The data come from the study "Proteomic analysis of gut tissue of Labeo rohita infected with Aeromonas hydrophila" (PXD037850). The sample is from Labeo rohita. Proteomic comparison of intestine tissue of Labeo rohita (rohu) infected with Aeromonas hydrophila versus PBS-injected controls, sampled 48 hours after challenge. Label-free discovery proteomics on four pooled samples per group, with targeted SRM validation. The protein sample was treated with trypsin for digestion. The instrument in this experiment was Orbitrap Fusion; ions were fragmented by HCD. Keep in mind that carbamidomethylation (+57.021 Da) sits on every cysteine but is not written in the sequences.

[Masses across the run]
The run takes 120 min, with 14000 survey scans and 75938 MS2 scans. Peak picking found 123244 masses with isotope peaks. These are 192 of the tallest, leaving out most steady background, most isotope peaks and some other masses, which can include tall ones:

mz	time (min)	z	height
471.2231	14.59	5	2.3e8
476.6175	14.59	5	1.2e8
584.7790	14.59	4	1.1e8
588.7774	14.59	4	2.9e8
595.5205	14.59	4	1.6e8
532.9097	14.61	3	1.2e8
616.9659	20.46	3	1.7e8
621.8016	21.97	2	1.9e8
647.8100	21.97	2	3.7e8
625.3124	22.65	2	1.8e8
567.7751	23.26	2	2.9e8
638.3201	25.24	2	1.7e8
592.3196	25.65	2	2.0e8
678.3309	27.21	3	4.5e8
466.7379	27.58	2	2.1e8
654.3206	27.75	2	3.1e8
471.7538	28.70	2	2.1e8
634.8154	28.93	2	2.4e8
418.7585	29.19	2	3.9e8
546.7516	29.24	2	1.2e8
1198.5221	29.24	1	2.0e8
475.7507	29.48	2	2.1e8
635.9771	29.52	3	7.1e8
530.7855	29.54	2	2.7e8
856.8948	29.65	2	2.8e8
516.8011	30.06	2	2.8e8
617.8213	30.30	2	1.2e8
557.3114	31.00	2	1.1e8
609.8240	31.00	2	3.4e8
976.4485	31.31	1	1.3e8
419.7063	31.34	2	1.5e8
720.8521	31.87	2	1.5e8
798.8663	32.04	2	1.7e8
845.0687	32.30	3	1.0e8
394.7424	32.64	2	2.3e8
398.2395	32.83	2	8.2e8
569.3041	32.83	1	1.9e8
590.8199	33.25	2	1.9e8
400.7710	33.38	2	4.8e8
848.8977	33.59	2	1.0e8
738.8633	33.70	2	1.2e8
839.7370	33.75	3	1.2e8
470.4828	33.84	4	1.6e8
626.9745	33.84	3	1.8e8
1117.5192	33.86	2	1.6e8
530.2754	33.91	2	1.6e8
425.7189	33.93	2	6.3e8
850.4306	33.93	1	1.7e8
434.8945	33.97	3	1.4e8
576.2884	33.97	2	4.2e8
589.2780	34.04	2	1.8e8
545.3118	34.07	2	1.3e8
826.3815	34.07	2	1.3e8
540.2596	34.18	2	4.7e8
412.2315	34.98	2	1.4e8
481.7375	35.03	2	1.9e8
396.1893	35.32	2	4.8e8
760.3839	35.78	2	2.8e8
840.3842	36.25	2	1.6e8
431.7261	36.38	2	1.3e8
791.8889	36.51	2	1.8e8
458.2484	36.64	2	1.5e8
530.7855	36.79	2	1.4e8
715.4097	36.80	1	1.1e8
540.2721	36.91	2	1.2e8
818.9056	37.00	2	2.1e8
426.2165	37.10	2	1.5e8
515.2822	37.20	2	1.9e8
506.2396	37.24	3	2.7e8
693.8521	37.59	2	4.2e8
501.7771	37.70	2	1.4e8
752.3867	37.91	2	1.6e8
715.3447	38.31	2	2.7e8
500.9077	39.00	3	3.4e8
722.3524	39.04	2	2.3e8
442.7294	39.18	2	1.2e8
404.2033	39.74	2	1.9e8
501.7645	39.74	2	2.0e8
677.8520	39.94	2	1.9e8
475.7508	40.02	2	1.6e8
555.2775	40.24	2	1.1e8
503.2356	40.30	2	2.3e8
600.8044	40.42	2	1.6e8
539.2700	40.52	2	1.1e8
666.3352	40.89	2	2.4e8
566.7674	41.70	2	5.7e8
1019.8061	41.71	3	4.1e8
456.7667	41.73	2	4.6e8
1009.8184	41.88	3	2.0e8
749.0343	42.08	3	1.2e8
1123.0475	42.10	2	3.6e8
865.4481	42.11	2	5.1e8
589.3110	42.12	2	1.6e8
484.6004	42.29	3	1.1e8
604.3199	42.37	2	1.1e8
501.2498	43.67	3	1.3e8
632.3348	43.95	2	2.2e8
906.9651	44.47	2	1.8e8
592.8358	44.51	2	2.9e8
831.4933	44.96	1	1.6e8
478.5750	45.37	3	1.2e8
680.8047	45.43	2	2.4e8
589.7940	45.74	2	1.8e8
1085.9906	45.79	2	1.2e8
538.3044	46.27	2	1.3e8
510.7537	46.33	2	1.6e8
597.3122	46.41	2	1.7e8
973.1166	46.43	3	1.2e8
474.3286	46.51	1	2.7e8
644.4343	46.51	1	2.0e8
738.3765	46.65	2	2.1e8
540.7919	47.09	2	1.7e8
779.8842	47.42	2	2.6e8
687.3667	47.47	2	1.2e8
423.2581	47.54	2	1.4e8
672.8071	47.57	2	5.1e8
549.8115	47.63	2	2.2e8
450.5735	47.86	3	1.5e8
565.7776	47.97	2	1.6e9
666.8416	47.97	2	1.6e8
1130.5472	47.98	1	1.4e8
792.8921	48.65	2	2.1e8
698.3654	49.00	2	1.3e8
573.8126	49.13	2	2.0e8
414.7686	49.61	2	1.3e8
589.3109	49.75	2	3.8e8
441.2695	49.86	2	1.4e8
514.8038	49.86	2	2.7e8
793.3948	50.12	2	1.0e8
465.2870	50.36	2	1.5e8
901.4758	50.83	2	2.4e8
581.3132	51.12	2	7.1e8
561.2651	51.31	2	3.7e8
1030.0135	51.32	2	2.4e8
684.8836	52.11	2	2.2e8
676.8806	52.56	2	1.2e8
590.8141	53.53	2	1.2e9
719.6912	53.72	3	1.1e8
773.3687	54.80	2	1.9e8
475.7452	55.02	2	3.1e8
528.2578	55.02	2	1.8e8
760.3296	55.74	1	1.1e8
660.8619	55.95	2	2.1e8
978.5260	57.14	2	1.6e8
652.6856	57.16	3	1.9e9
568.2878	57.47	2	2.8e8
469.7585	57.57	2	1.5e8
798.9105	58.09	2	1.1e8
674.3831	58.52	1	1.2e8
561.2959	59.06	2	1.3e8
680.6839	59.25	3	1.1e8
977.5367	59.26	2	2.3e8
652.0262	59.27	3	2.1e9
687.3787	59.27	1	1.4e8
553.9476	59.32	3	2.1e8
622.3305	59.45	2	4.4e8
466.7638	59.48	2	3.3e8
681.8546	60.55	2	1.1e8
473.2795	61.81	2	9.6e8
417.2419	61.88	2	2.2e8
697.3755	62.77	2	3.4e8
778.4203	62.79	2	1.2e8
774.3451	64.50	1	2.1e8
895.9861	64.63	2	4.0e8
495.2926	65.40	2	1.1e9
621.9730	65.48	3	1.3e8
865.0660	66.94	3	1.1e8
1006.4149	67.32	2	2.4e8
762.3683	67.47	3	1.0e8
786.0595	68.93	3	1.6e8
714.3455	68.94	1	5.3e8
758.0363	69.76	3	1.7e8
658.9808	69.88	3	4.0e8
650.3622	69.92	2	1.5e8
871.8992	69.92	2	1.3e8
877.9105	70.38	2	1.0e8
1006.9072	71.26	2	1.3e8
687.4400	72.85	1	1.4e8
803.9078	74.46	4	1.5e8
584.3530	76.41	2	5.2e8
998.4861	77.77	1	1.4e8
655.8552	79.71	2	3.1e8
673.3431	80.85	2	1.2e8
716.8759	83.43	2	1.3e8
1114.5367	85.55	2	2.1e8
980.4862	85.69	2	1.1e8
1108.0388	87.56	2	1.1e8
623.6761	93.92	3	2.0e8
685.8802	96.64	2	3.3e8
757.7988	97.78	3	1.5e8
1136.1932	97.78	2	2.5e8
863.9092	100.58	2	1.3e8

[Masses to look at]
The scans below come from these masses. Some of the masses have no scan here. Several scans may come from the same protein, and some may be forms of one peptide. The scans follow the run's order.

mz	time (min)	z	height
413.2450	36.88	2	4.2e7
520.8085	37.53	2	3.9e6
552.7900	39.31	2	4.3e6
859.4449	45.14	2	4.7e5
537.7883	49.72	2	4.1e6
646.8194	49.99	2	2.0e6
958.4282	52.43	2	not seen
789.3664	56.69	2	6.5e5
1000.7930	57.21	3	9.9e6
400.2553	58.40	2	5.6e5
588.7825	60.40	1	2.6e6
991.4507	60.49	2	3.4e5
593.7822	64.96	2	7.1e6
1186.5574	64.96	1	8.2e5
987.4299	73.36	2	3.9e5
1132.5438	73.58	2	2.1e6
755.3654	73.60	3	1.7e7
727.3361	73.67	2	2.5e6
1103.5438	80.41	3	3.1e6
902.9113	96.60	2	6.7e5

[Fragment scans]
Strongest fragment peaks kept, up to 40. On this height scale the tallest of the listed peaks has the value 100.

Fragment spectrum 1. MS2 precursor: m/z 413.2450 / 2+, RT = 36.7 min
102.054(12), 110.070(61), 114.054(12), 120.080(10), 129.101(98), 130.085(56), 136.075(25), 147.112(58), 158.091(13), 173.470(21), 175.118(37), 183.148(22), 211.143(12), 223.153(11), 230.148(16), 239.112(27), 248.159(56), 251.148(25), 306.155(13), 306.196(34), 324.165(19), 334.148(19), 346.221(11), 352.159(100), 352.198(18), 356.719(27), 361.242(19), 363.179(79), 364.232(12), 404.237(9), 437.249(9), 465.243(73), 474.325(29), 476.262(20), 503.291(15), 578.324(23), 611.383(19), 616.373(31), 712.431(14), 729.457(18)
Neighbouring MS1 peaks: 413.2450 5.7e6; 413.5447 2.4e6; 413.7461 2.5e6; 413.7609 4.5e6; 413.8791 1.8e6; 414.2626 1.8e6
Best match: [+42.0106]-ATHLITK
Probability: 99%
Peak assignments: [(147.112, "y(1)"), (248.159, "y(2)"), (361.242, "y(3)"), (474.325, "y(4)"), (611.383, "y(5)"), (306.196, "y(5)²⁺"), (712.431, "y(6)"), (356.719, "y(6)²⁺"), (114.054, "b(1)"), (352.159, "b(3)"), (465.243, "b(4)"), (578.324, "b(5)"), (129.101, "y(1)-H2O"), (130.085, "y(1)-NH3"), (230.148, "y(2)-H2O"), (334.148, "b(3)-H2O"), (324.165, "a(3)"), (437.249, "a(4)"), (404.237, "prec-H2O²⁺"), (223.153, "HL-CO internal"), (239.112, "TH internal"), (251.148, "HL internal"), (352.198, "THL internal"), (364.232, "HLI internal"), (110.070, "imm(H)")]

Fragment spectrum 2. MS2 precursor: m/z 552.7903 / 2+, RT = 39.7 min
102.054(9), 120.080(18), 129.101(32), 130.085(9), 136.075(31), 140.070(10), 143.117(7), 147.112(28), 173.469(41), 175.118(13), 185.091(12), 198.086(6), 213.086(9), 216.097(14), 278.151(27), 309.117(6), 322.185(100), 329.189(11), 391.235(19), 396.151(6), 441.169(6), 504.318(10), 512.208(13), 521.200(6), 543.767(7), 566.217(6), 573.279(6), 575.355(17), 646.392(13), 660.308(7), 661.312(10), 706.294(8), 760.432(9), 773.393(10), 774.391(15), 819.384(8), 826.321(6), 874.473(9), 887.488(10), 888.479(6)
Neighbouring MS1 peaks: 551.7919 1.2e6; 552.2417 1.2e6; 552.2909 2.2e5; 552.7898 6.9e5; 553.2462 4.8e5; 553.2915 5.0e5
Best match: ETNNAAIIMK
Probability: 95%
Peak assignments: [(147.112, "y(1)"), (278.151, "y(2)"), (391.235, "y(3)"), (504.318, "y(4)"), (575.355, "y(5)"), (646.392, "y(6)"), (760.432, "y(7)"), (874.473, "y(8)"), (129.101, "y(1)-H2O"), (130.085, "y(1)-NH3"), (213.086, "b(2)-H2O"), (441.169, "b(4)-H2O"), (512.208, "b(5)-H2O"), (102.054, "a(1)")]

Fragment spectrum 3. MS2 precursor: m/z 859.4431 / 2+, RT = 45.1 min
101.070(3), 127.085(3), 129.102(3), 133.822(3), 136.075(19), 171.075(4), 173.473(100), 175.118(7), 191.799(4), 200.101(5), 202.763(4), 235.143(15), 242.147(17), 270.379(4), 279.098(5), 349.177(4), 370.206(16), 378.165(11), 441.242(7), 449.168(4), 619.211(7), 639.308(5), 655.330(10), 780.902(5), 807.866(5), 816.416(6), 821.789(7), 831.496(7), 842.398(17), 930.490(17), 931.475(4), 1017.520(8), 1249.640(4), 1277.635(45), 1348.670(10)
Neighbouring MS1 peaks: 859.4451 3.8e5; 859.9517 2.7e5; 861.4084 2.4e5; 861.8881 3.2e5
Best match: IQQAPYSPTNTQTIR
Probability: 90%
Peak assignments: [(175.118, "y(1)"), (930.490, "y(8)"), (1017.520, "y(9)"), (1277.635, "y(11)"), (1348.670, "y(12)"), (242.147, "b(2)"), (370.206, "b(3)"), (441.242, "b(4)"), (816.416, "y(7)-NH3"), (101.070, "imm(Q)"), (136.075, "imm(Y)")]

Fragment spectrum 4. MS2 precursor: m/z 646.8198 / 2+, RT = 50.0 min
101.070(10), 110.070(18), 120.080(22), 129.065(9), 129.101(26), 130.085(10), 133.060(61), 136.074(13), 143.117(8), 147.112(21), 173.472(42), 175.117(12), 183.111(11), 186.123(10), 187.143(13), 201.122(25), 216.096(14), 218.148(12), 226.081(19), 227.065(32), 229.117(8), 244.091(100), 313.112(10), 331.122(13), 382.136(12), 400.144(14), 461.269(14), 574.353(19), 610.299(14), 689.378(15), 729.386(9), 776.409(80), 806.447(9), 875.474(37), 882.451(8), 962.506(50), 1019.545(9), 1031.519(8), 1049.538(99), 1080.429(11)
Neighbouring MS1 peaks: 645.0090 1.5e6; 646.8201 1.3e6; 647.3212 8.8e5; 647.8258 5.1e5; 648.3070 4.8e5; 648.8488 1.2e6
Best match: DQSSVSDLNSLK
Probability: 99%
Peak assignments: [(147.112, "y(1)"), (461.269, "y(4)"), (574.353, "y(5)"), (689.378, "y(6)"), (776.409, "y(7)"), (875.474, "y(8)"), (962.506, "y(9)"), (1049.538, "y(10)"), (244.091, "b(2)"), (331.122, "b(3)"), (129.101, "y(1)-H2O"), (130.085, "y(1)-NH3"), (226.081, "b(2)-H2O"), (227.065, "b(2)-NH3"), (313.112, "b(3)-H2O"), (400.144, "b(4)-H2O"), (216.096, "a(2)"), (183.111, "SL-H2O internal"), (201.122, "SL internal"), (229.117, "DL internal"), (101.070, "imm(Q)")]

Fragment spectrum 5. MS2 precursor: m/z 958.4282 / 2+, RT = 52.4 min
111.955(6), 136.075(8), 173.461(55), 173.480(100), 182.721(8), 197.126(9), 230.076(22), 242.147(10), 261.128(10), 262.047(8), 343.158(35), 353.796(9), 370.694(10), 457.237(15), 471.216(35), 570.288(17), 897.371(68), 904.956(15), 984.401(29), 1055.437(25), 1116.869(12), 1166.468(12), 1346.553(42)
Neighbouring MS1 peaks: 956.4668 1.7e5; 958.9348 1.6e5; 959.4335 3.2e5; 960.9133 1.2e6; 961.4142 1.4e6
Best match: NDLQVYQASPGGCYDTK
Probability: 90%
Peak assignments: [(897.371, "y(8)"), (984.401, "y(9)"), (1055.437, "y(10)"), (1346.553, "y(12)"), (230.076, "b(2)"), (343.158, "b(3)"), (471.216, "b(4)"), (570.288, "b(5)"), (1166.468, "y(11)-NH3"), (242.147, "LQ internal"), (136.075, "imm(Y)")]

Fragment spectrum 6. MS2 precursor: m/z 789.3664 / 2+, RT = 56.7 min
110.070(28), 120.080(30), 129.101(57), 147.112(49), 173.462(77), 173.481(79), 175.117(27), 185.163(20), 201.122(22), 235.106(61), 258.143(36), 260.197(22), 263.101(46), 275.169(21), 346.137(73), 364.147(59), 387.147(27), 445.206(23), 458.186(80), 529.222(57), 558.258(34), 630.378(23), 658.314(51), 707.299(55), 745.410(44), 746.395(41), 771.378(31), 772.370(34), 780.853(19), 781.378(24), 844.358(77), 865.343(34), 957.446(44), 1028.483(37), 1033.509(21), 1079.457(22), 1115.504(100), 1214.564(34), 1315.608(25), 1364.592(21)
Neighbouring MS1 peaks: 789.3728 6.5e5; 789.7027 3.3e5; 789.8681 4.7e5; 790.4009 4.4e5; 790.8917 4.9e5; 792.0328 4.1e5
Best match: DFTVSALHGDMEQK
Probability: 99%
Peak assignments: [(147.112, "y(1)"), (275.169, "y(2)"), (707.299, "y(6)"), (844.358, "y(7)"), (957.446, "y(8)"), (1028.483, "y(9)"), (1115.504, "y(10)"), (558.258, "y(10)²⁺"), (1214.564, "y(11)"), (1315.608, "y(12)"), (658.314, "y(12)²⁺"), (263.101, "b(2)"), (364.147, "b(3)"), (129.101, "y(1)-H2O"), (258.143, "y(2)-NH3"), (346.137, "b(3)-H2O"), (445.206, "b(4)-H2O"), (235.106, "a(2)"), (780.853, "prec-NH3²⁺"), (201.122, "TV internal"), (110.070, "imm(H)"), (120.080, "imm(F)")]

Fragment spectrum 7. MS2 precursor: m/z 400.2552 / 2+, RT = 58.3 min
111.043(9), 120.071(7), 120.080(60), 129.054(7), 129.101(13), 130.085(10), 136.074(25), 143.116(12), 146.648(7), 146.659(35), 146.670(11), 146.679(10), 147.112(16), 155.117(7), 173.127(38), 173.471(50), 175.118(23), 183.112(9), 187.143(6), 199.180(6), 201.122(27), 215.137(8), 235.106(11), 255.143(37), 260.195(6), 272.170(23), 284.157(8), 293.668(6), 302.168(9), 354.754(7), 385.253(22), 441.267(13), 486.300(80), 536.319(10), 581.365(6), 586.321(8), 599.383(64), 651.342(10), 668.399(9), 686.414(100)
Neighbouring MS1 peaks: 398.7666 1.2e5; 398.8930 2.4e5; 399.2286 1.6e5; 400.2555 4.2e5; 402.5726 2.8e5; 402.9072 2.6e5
Best match: LSLTLPR
Probability: 99%
Peak assignments: [(175.118, "y(1)"), (272.170, "y(2)"), (385.253, "y(3)"), (486.300, "y(4)"), (599.383, "y(5)"), (686.414, "y(6)"), (201.122, "b(2)"), (255.143, "y(2)-NH3"), (668.399, "y(6)-H2O"), (183.112, "b(2)-H2O"), (173.127, "a(2)"), (187.143, "LT-CO internal"), (215.137, "LT internal"), (284.157, "SLT-H2O internal"), (302.168, "SLT internal")]

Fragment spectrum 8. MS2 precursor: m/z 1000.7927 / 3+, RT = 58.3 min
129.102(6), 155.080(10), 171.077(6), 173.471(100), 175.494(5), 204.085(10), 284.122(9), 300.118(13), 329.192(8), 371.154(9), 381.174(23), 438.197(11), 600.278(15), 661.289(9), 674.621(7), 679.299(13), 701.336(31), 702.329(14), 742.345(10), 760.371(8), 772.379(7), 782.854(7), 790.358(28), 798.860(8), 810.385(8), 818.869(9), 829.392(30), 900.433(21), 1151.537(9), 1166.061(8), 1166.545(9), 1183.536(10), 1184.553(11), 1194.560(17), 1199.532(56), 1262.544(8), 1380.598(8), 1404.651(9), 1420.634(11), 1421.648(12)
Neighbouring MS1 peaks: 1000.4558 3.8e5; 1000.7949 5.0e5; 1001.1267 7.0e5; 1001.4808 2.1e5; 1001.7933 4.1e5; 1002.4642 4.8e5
Best match: unidentified

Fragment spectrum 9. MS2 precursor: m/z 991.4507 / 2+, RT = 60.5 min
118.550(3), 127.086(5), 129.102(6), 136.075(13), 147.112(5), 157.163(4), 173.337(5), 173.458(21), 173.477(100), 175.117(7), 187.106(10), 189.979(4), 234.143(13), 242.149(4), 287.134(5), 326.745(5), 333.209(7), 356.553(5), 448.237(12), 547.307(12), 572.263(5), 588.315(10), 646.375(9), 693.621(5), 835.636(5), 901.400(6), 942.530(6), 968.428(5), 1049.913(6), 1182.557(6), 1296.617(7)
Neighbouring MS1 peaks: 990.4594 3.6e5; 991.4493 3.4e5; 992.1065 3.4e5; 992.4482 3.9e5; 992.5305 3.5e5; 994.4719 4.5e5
Best match: YNSGTYNNQYMVVDVSK
Probability: 90%
Peak assignments: [(147.112, "y(1)"), (234.143, "y(2)"), (333.209, "y(3)"), (448.237, "y(4)"), (547.307, "y(5)"), (646.375, "y(6)"), (1296.617, "y(11)"), (129.102, "y(1)-H2O"), (901.400, "y(16)-NH3²⁺"), (136.075, "imm(Y)")]

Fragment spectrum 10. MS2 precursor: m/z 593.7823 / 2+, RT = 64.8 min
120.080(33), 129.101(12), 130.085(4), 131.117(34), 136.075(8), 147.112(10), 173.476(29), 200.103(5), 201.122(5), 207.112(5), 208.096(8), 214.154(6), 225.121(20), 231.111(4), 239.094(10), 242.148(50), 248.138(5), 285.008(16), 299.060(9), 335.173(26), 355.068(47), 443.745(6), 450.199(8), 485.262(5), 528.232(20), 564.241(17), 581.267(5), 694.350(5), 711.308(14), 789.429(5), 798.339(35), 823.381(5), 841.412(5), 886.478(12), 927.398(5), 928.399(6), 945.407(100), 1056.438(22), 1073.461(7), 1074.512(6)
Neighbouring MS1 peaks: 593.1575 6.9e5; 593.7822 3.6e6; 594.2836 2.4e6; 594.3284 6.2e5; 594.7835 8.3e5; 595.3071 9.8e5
Best match: IQFSFNDGMK
Probability: 99%
Peak assignments: [(147.112, "y(1)"), (335.173, "y(3)"), (450.199, "y(4)"), (564.241, "y(5)"), (711.308, "y(6)"), (798.339, "y(7)"), (945.407, "y(8)"), (1073.461, "y(9)"), (242.148, "b(2)"), (129.101, "y(1)-H2O"), (130.085, "y(1)-NH3"), (927.398, "y(8)-H2O"), (1056.438, "y(9)-NH3"), (528.232, "y(9)-H2O²⁺"), (225.121, "b(2)-NH3"), (214.154, "a(2)"), (120.080, "imm(F)")]

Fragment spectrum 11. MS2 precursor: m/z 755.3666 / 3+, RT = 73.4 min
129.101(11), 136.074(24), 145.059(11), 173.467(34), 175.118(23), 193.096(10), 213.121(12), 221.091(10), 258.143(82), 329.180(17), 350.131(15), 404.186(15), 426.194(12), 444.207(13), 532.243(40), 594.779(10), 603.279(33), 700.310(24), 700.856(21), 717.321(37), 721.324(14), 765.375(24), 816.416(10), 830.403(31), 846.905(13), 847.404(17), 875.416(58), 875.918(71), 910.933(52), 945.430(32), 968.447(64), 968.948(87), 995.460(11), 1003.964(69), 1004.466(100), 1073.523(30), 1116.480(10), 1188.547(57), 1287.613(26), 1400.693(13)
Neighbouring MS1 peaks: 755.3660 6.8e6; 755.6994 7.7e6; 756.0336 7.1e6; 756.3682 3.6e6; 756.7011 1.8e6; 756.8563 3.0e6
Best match: SGLADAGYELVDKDLNAGAGGDR
Probability: 99%
Peak assignments: [(175.118, "y(1)"), (404.186, "y(4)"), (532.243, "y(6)"), (603.279, "y(7)"), (717.321, "y(8)"), (830.403, "y(9)"), (945.430, "y(10)"), (1073.523, "y(11)"), (1188.547, "y(12)"), (594.779, "y(12)²⁺"), (1287.613, "y(13)"), (1400.693, "y(14)"), (700.856, "y(14)²⁺"), (765.375, "y(15)²⁺"), (846.905, "y(16)²⁺"), (875.416, "y(17)²⁺"), (910.933, "y(18)²⁺"), (968.447, "y(19)²⁺"), (1003.964, "y(20)²⁺"), (145.059, "b(2)"), (258.143, "b(3)"), (329.180, "b(4)"), (444.207, "b(5)"), (995.460, "y(20)-NH3²⁺"), (426.194, "b(5)-H2O"), (193.096, "GY-CO internal"), (221.091, "GY internal"), (350.131, "GYE internal"), (136.074, "imm(Y)"), (847.404, "y(16)²⁺ 13C"), (875.918, "y(17)²⁺ 13C"), (968.948, "y(19)²⁺ 13C"), (1004.466, "y(20)²⁺ 13C")]

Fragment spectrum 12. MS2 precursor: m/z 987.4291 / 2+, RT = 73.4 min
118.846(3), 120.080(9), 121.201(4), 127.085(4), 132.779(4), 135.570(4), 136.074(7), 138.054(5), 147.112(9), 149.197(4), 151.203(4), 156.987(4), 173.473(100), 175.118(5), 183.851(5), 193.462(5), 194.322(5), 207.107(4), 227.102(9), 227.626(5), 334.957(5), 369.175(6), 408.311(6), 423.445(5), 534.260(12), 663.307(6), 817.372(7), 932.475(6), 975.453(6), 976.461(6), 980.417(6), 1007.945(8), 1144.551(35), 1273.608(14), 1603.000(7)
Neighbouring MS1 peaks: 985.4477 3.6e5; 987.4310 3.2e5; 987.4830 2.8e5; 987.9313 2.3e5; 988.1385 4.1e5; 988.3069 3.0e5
Best match: DNGPEGMEPDGVIESNWK
Probability: 90%
Peak assignments: [(147.112, "y(1)"), (534.260, "y(4)"), (663.307, "y(5)"), (932.475, "y(8)"), (1144.551, "y(10)"), (1273.608, "y(11)"), (369.175, "PDGV internal")]

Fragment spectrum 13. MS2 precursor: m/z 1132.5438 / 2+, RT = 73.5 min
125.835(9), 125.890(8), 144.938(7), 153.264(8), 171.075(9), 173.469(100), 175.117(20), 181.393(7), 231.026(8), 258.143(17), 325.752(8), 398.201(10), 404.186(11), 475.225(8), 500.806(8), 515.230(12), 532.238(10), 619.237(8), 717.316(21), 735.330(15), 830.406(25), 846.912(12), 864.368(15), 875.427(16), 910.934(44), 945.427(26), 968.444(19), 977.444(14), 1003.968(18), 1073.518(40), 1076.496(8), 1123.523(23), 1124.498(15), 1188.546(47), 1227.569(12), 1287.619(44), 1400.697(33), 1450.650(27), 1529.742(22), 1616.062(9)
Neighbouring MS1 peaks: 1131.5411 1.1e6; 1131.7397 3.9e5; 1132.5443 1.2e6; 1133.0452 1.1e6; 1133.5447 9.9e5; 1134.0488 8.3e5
The same neutral mass as scan 11, at another charge and at about the same time. Shared peaks include scan 11's y(12), y(13), y(14), y(16)²⁺, y(17)²⁺, y(18)²⁺, y(19)²⁺ and y(20)²⁺.
Best match: SGLADAGYELVDKDLNAGAGGDR
Probability: 99%
Peak assignments: [(175.117, "y(1)"), (404.186, "y(4)"), (475.225, "y(5)"), (532.238, "y(6)"), (717.316, "y(8)"), (830.406, "y(9)"), (945.427, "y(10)"), (1073.518, "y(11)"), (1188.546, "y(12)"), (1287.619, "y(13)"), (1400.697, "y(14)"), (1529.742, "y(15)"), (846.912, "y(16)²⁺"), (875.427, "y(17)²⁺"), (910.934, "y(18)²⁺"), (968.444, "y(19)²⁺"), (1003.968, "y(20)²⁺"), (258.143, "b(3)"), (735.330, "b(8)"), (864.368, "b(9)"), (977.444, "b(10)"), (1076.496, "b(11)"), (1123.523, "prec-H2O²⁺")]

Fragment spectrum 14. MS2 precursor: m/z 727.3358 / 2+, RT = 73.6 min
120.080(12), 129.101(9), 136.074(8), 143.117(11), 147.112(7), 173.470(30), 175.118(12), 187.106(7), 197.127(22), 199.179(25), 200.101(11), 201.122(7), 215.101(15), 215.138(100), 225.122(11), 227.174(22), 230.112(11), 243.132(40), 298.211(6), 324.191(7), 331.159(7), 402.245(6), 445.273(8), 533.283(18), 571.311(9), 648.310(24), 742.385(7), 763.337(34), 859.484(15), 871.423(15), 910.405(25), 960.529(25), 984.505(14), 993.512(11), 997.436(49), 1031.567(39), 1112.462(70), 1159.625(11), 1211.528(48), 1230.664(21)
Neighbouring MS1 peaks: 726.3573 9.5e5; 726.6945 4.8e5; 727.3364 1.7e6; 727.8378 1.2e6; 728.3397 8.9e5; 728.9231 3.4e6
Best match: EIVDSFDDMNLR
Probability: 99%
Peak assignments: [(175.118, "y(1)"), (402.245, "y(3)"), (533.283, "y(4)"), (648.310, "y(5)"), (763.337, "y(6)"), (910.405, "y(7)"), (997.436, "y(8)"), (1112.462, "y(9)"), (1211.528, "y(10)"), (243.132, "b(2)"), (225.122, "b(2)-H2O"), (324.191, "b(3)-H2O"), (215.138, "a(2)"), (187.106, "VD-CO internal"), (215.101, "VD internal"), (120.080, "imm(F)")]

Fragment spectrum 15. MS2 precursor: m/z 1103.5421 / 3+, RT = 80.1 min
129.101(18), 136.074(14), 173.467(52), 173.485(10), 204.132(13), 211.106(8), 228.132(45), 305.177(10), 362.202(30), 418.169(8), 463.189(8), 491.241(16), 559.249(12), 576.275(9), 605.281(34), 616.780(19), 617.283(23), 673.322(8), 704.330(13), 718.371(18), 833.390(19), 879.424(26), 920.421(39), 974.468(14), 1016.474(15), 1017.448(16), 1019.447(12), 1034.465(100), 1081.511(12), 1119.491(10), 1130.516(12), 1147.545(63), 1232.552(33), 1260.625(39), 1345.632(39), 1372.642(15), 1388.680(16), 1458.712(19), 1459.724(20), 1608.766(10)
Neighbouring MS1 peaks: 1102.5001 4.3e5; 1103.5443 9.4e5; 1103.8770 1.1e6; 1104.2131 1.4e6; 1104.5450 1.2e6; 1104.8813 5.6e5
Best match: LNVSTSKDEEEILGANGYQLINSDLNEGTGK
Probability: 99%
Peak assignments: [(204.132, "y(2)"), (305.177, "y(3)"), (362.202, "y(4)"), (491.241, "y(5)"), (605.281, "y(6)"), (718.371, "y(7)"), (833.390, "y(8)"), (920.421, "y(9)"), (1034.465, "y(10)"), (1147.545, "y(11)"), (1260.625, "y(12)"), (1388.680, "y(13)"), (1608.766, "y(15)"), (228.132, "b(2)"), (974.468, "b(9)"), (1232.552, "b(11)"), (616.780, "b(11)²⁺"), (1345.632, "b(12)"), (673.322, "b(12)²⁺"), (1458.712, "b(13)"), (879.424, "b(17)²⁺"), (1081.511, "b(20)²⁺"), (129.101, "y(1)-H2O"), (1017.448, "y(10)-NH3"), (1130.516, "y(11)-NH3"), (211.106, "b(2)-NH3"), (1016.474, "b(19)-NH3²⁺"), (463.189, "NGYQ internal"), (136.074, "imm(Y)"), (617.283, "b(11)²⁺ 13C"), (1459.724, "b(13) 13C")]

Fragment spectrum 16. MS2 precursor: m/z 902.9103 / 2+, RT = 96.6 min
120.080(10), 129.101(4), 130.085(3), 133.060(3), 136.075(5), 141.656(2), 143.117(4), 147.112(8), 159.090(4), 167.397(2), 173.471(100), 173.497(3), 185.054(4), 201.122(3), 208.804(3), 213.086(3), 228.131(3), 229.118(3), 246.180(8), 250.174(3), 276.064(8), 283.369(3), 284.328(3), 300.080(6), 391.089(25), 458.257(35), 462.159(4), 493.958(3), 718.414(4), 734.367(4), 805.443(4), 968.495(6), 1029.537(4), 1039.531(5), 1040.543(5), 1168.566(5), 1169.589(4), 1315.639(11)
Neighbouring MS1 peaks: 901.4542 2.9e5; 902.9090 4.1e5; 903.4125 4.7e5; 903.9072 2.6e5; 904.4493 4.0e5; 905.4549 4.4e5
Best match: DCDVFEAYSFIPDVK
Probability: 99%
Peak assignments: [(147.112, "y(1)"), (246.180, "y(2)"), (458.257, "y(4)"), (718.414, "y(6)"), (805.443, "y(7)"), (968.495, "y(8)"), (1039.531, "y(9)"), (1168.566, "y(10)"), (1315.639, "y(11)"), (276.064, "b(2)"), (391.089, "b(3)"), (129.101, "y(1)-H2O"), (130.085, "y(1)-NH3"), (213.086, "PD internal"), (120.080, "imm(F)"), (136.075, "imm(Y)"), (1040.543, "y(9) 13C")]

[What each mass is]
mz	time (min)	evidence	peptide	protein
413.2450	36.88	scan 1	[+42.0106]-ATHLITK	MABP domain-containing protein (A0A498M030)
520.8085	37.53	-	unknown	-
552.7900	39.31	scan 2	ETNNAAIIMK	a variant or close relative of Glia maturation factor (A0A498LA25)
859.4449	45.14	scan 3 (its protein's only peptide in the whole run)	IQQAPYSPTNTQTIR	Latent-transforming growth factor beta-binding protein 4 (A0ABQ8LTU4) (rests on one peptide)
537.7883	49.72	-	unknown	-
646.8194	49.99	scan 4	DQSSVSDLNSLK	PRKCA-binding protein (A0A498M7Q3)
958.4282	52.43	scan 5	NDLQVYQASPGGCYDTK	PRKCA-binding protein (A0A498M7Q3)
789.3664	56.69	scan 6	DFTVSALHGDMEQK	RNA helicase (A0A498MY66)
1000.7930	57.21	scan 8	unknown	-
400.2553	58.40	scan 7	LSLTLPR	UMP-CMP kinase 2, mitochondrial (A0ABQ8LV47)
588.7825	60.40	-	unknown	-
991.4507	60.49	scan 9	YNSGTYNNQYMVVDVSK	PRKCA-binding protein (A0A498M7Q3)
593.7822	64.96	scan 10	IQFSFNDGMK	MABP domain-containing protein (A0A498M030)
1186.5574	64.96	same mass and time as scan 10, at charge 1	IQFSFNDGMK	MABP domain-containing protein (A0A498M030)
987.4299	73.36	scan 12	DNGPEGMEPDGVIESNWK	RNA helicase (A0A498MY66)
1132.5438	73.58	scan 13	SGLADAGYELVDKDLNAGAGGDR	MABP domain-containing protein (A0A498M030)
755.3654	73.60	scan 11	SGLADAGYELVDKDLNAGAGGDR	MABP domain-containing protein (A0A498M030)
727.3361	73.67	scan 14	EIVDSFDDMNLR	RNA helicase (A0A498MY66)
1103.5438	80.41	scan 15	LNVSTSKDEEEILGANGYQLINSDLNEGTGK	MABP domain-containing protein (A0A498M030)
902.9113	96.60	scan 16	DCDVFEAYSFIPDVK	UMP-CMP kinase 2, mitochondrial (A0ABQ8LV47)

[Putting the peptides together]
- Scans 1, 10, 11, 13 and 15: 4 peptides of MABP domain-containing protein (ROHU_029279, A0A498M030). These scans cover residues 2-39 and 58-90 of its 294 residues.
- Scans 4, 5 and 9: 3 peptides of PRKCA-binding protein (ROHU_027171, A0A498M7Q3). These scans cover residues 683-699, 777-788 and 814-830 of its 888 residues.
- Scans 6, 12 and 14: 3 peptides of RNA helicase (ROHU_024174, A0A498MY66). These scans cover residues 466-495 and 751-764 of its 861 residues.
- Scans 7 and 16: 2 peptides of UMP-CMP kinase 2, mitochondrial (H4Q32_011236, A0ABQ8LV47). These scans cover residues 72-93 of its 450 residues.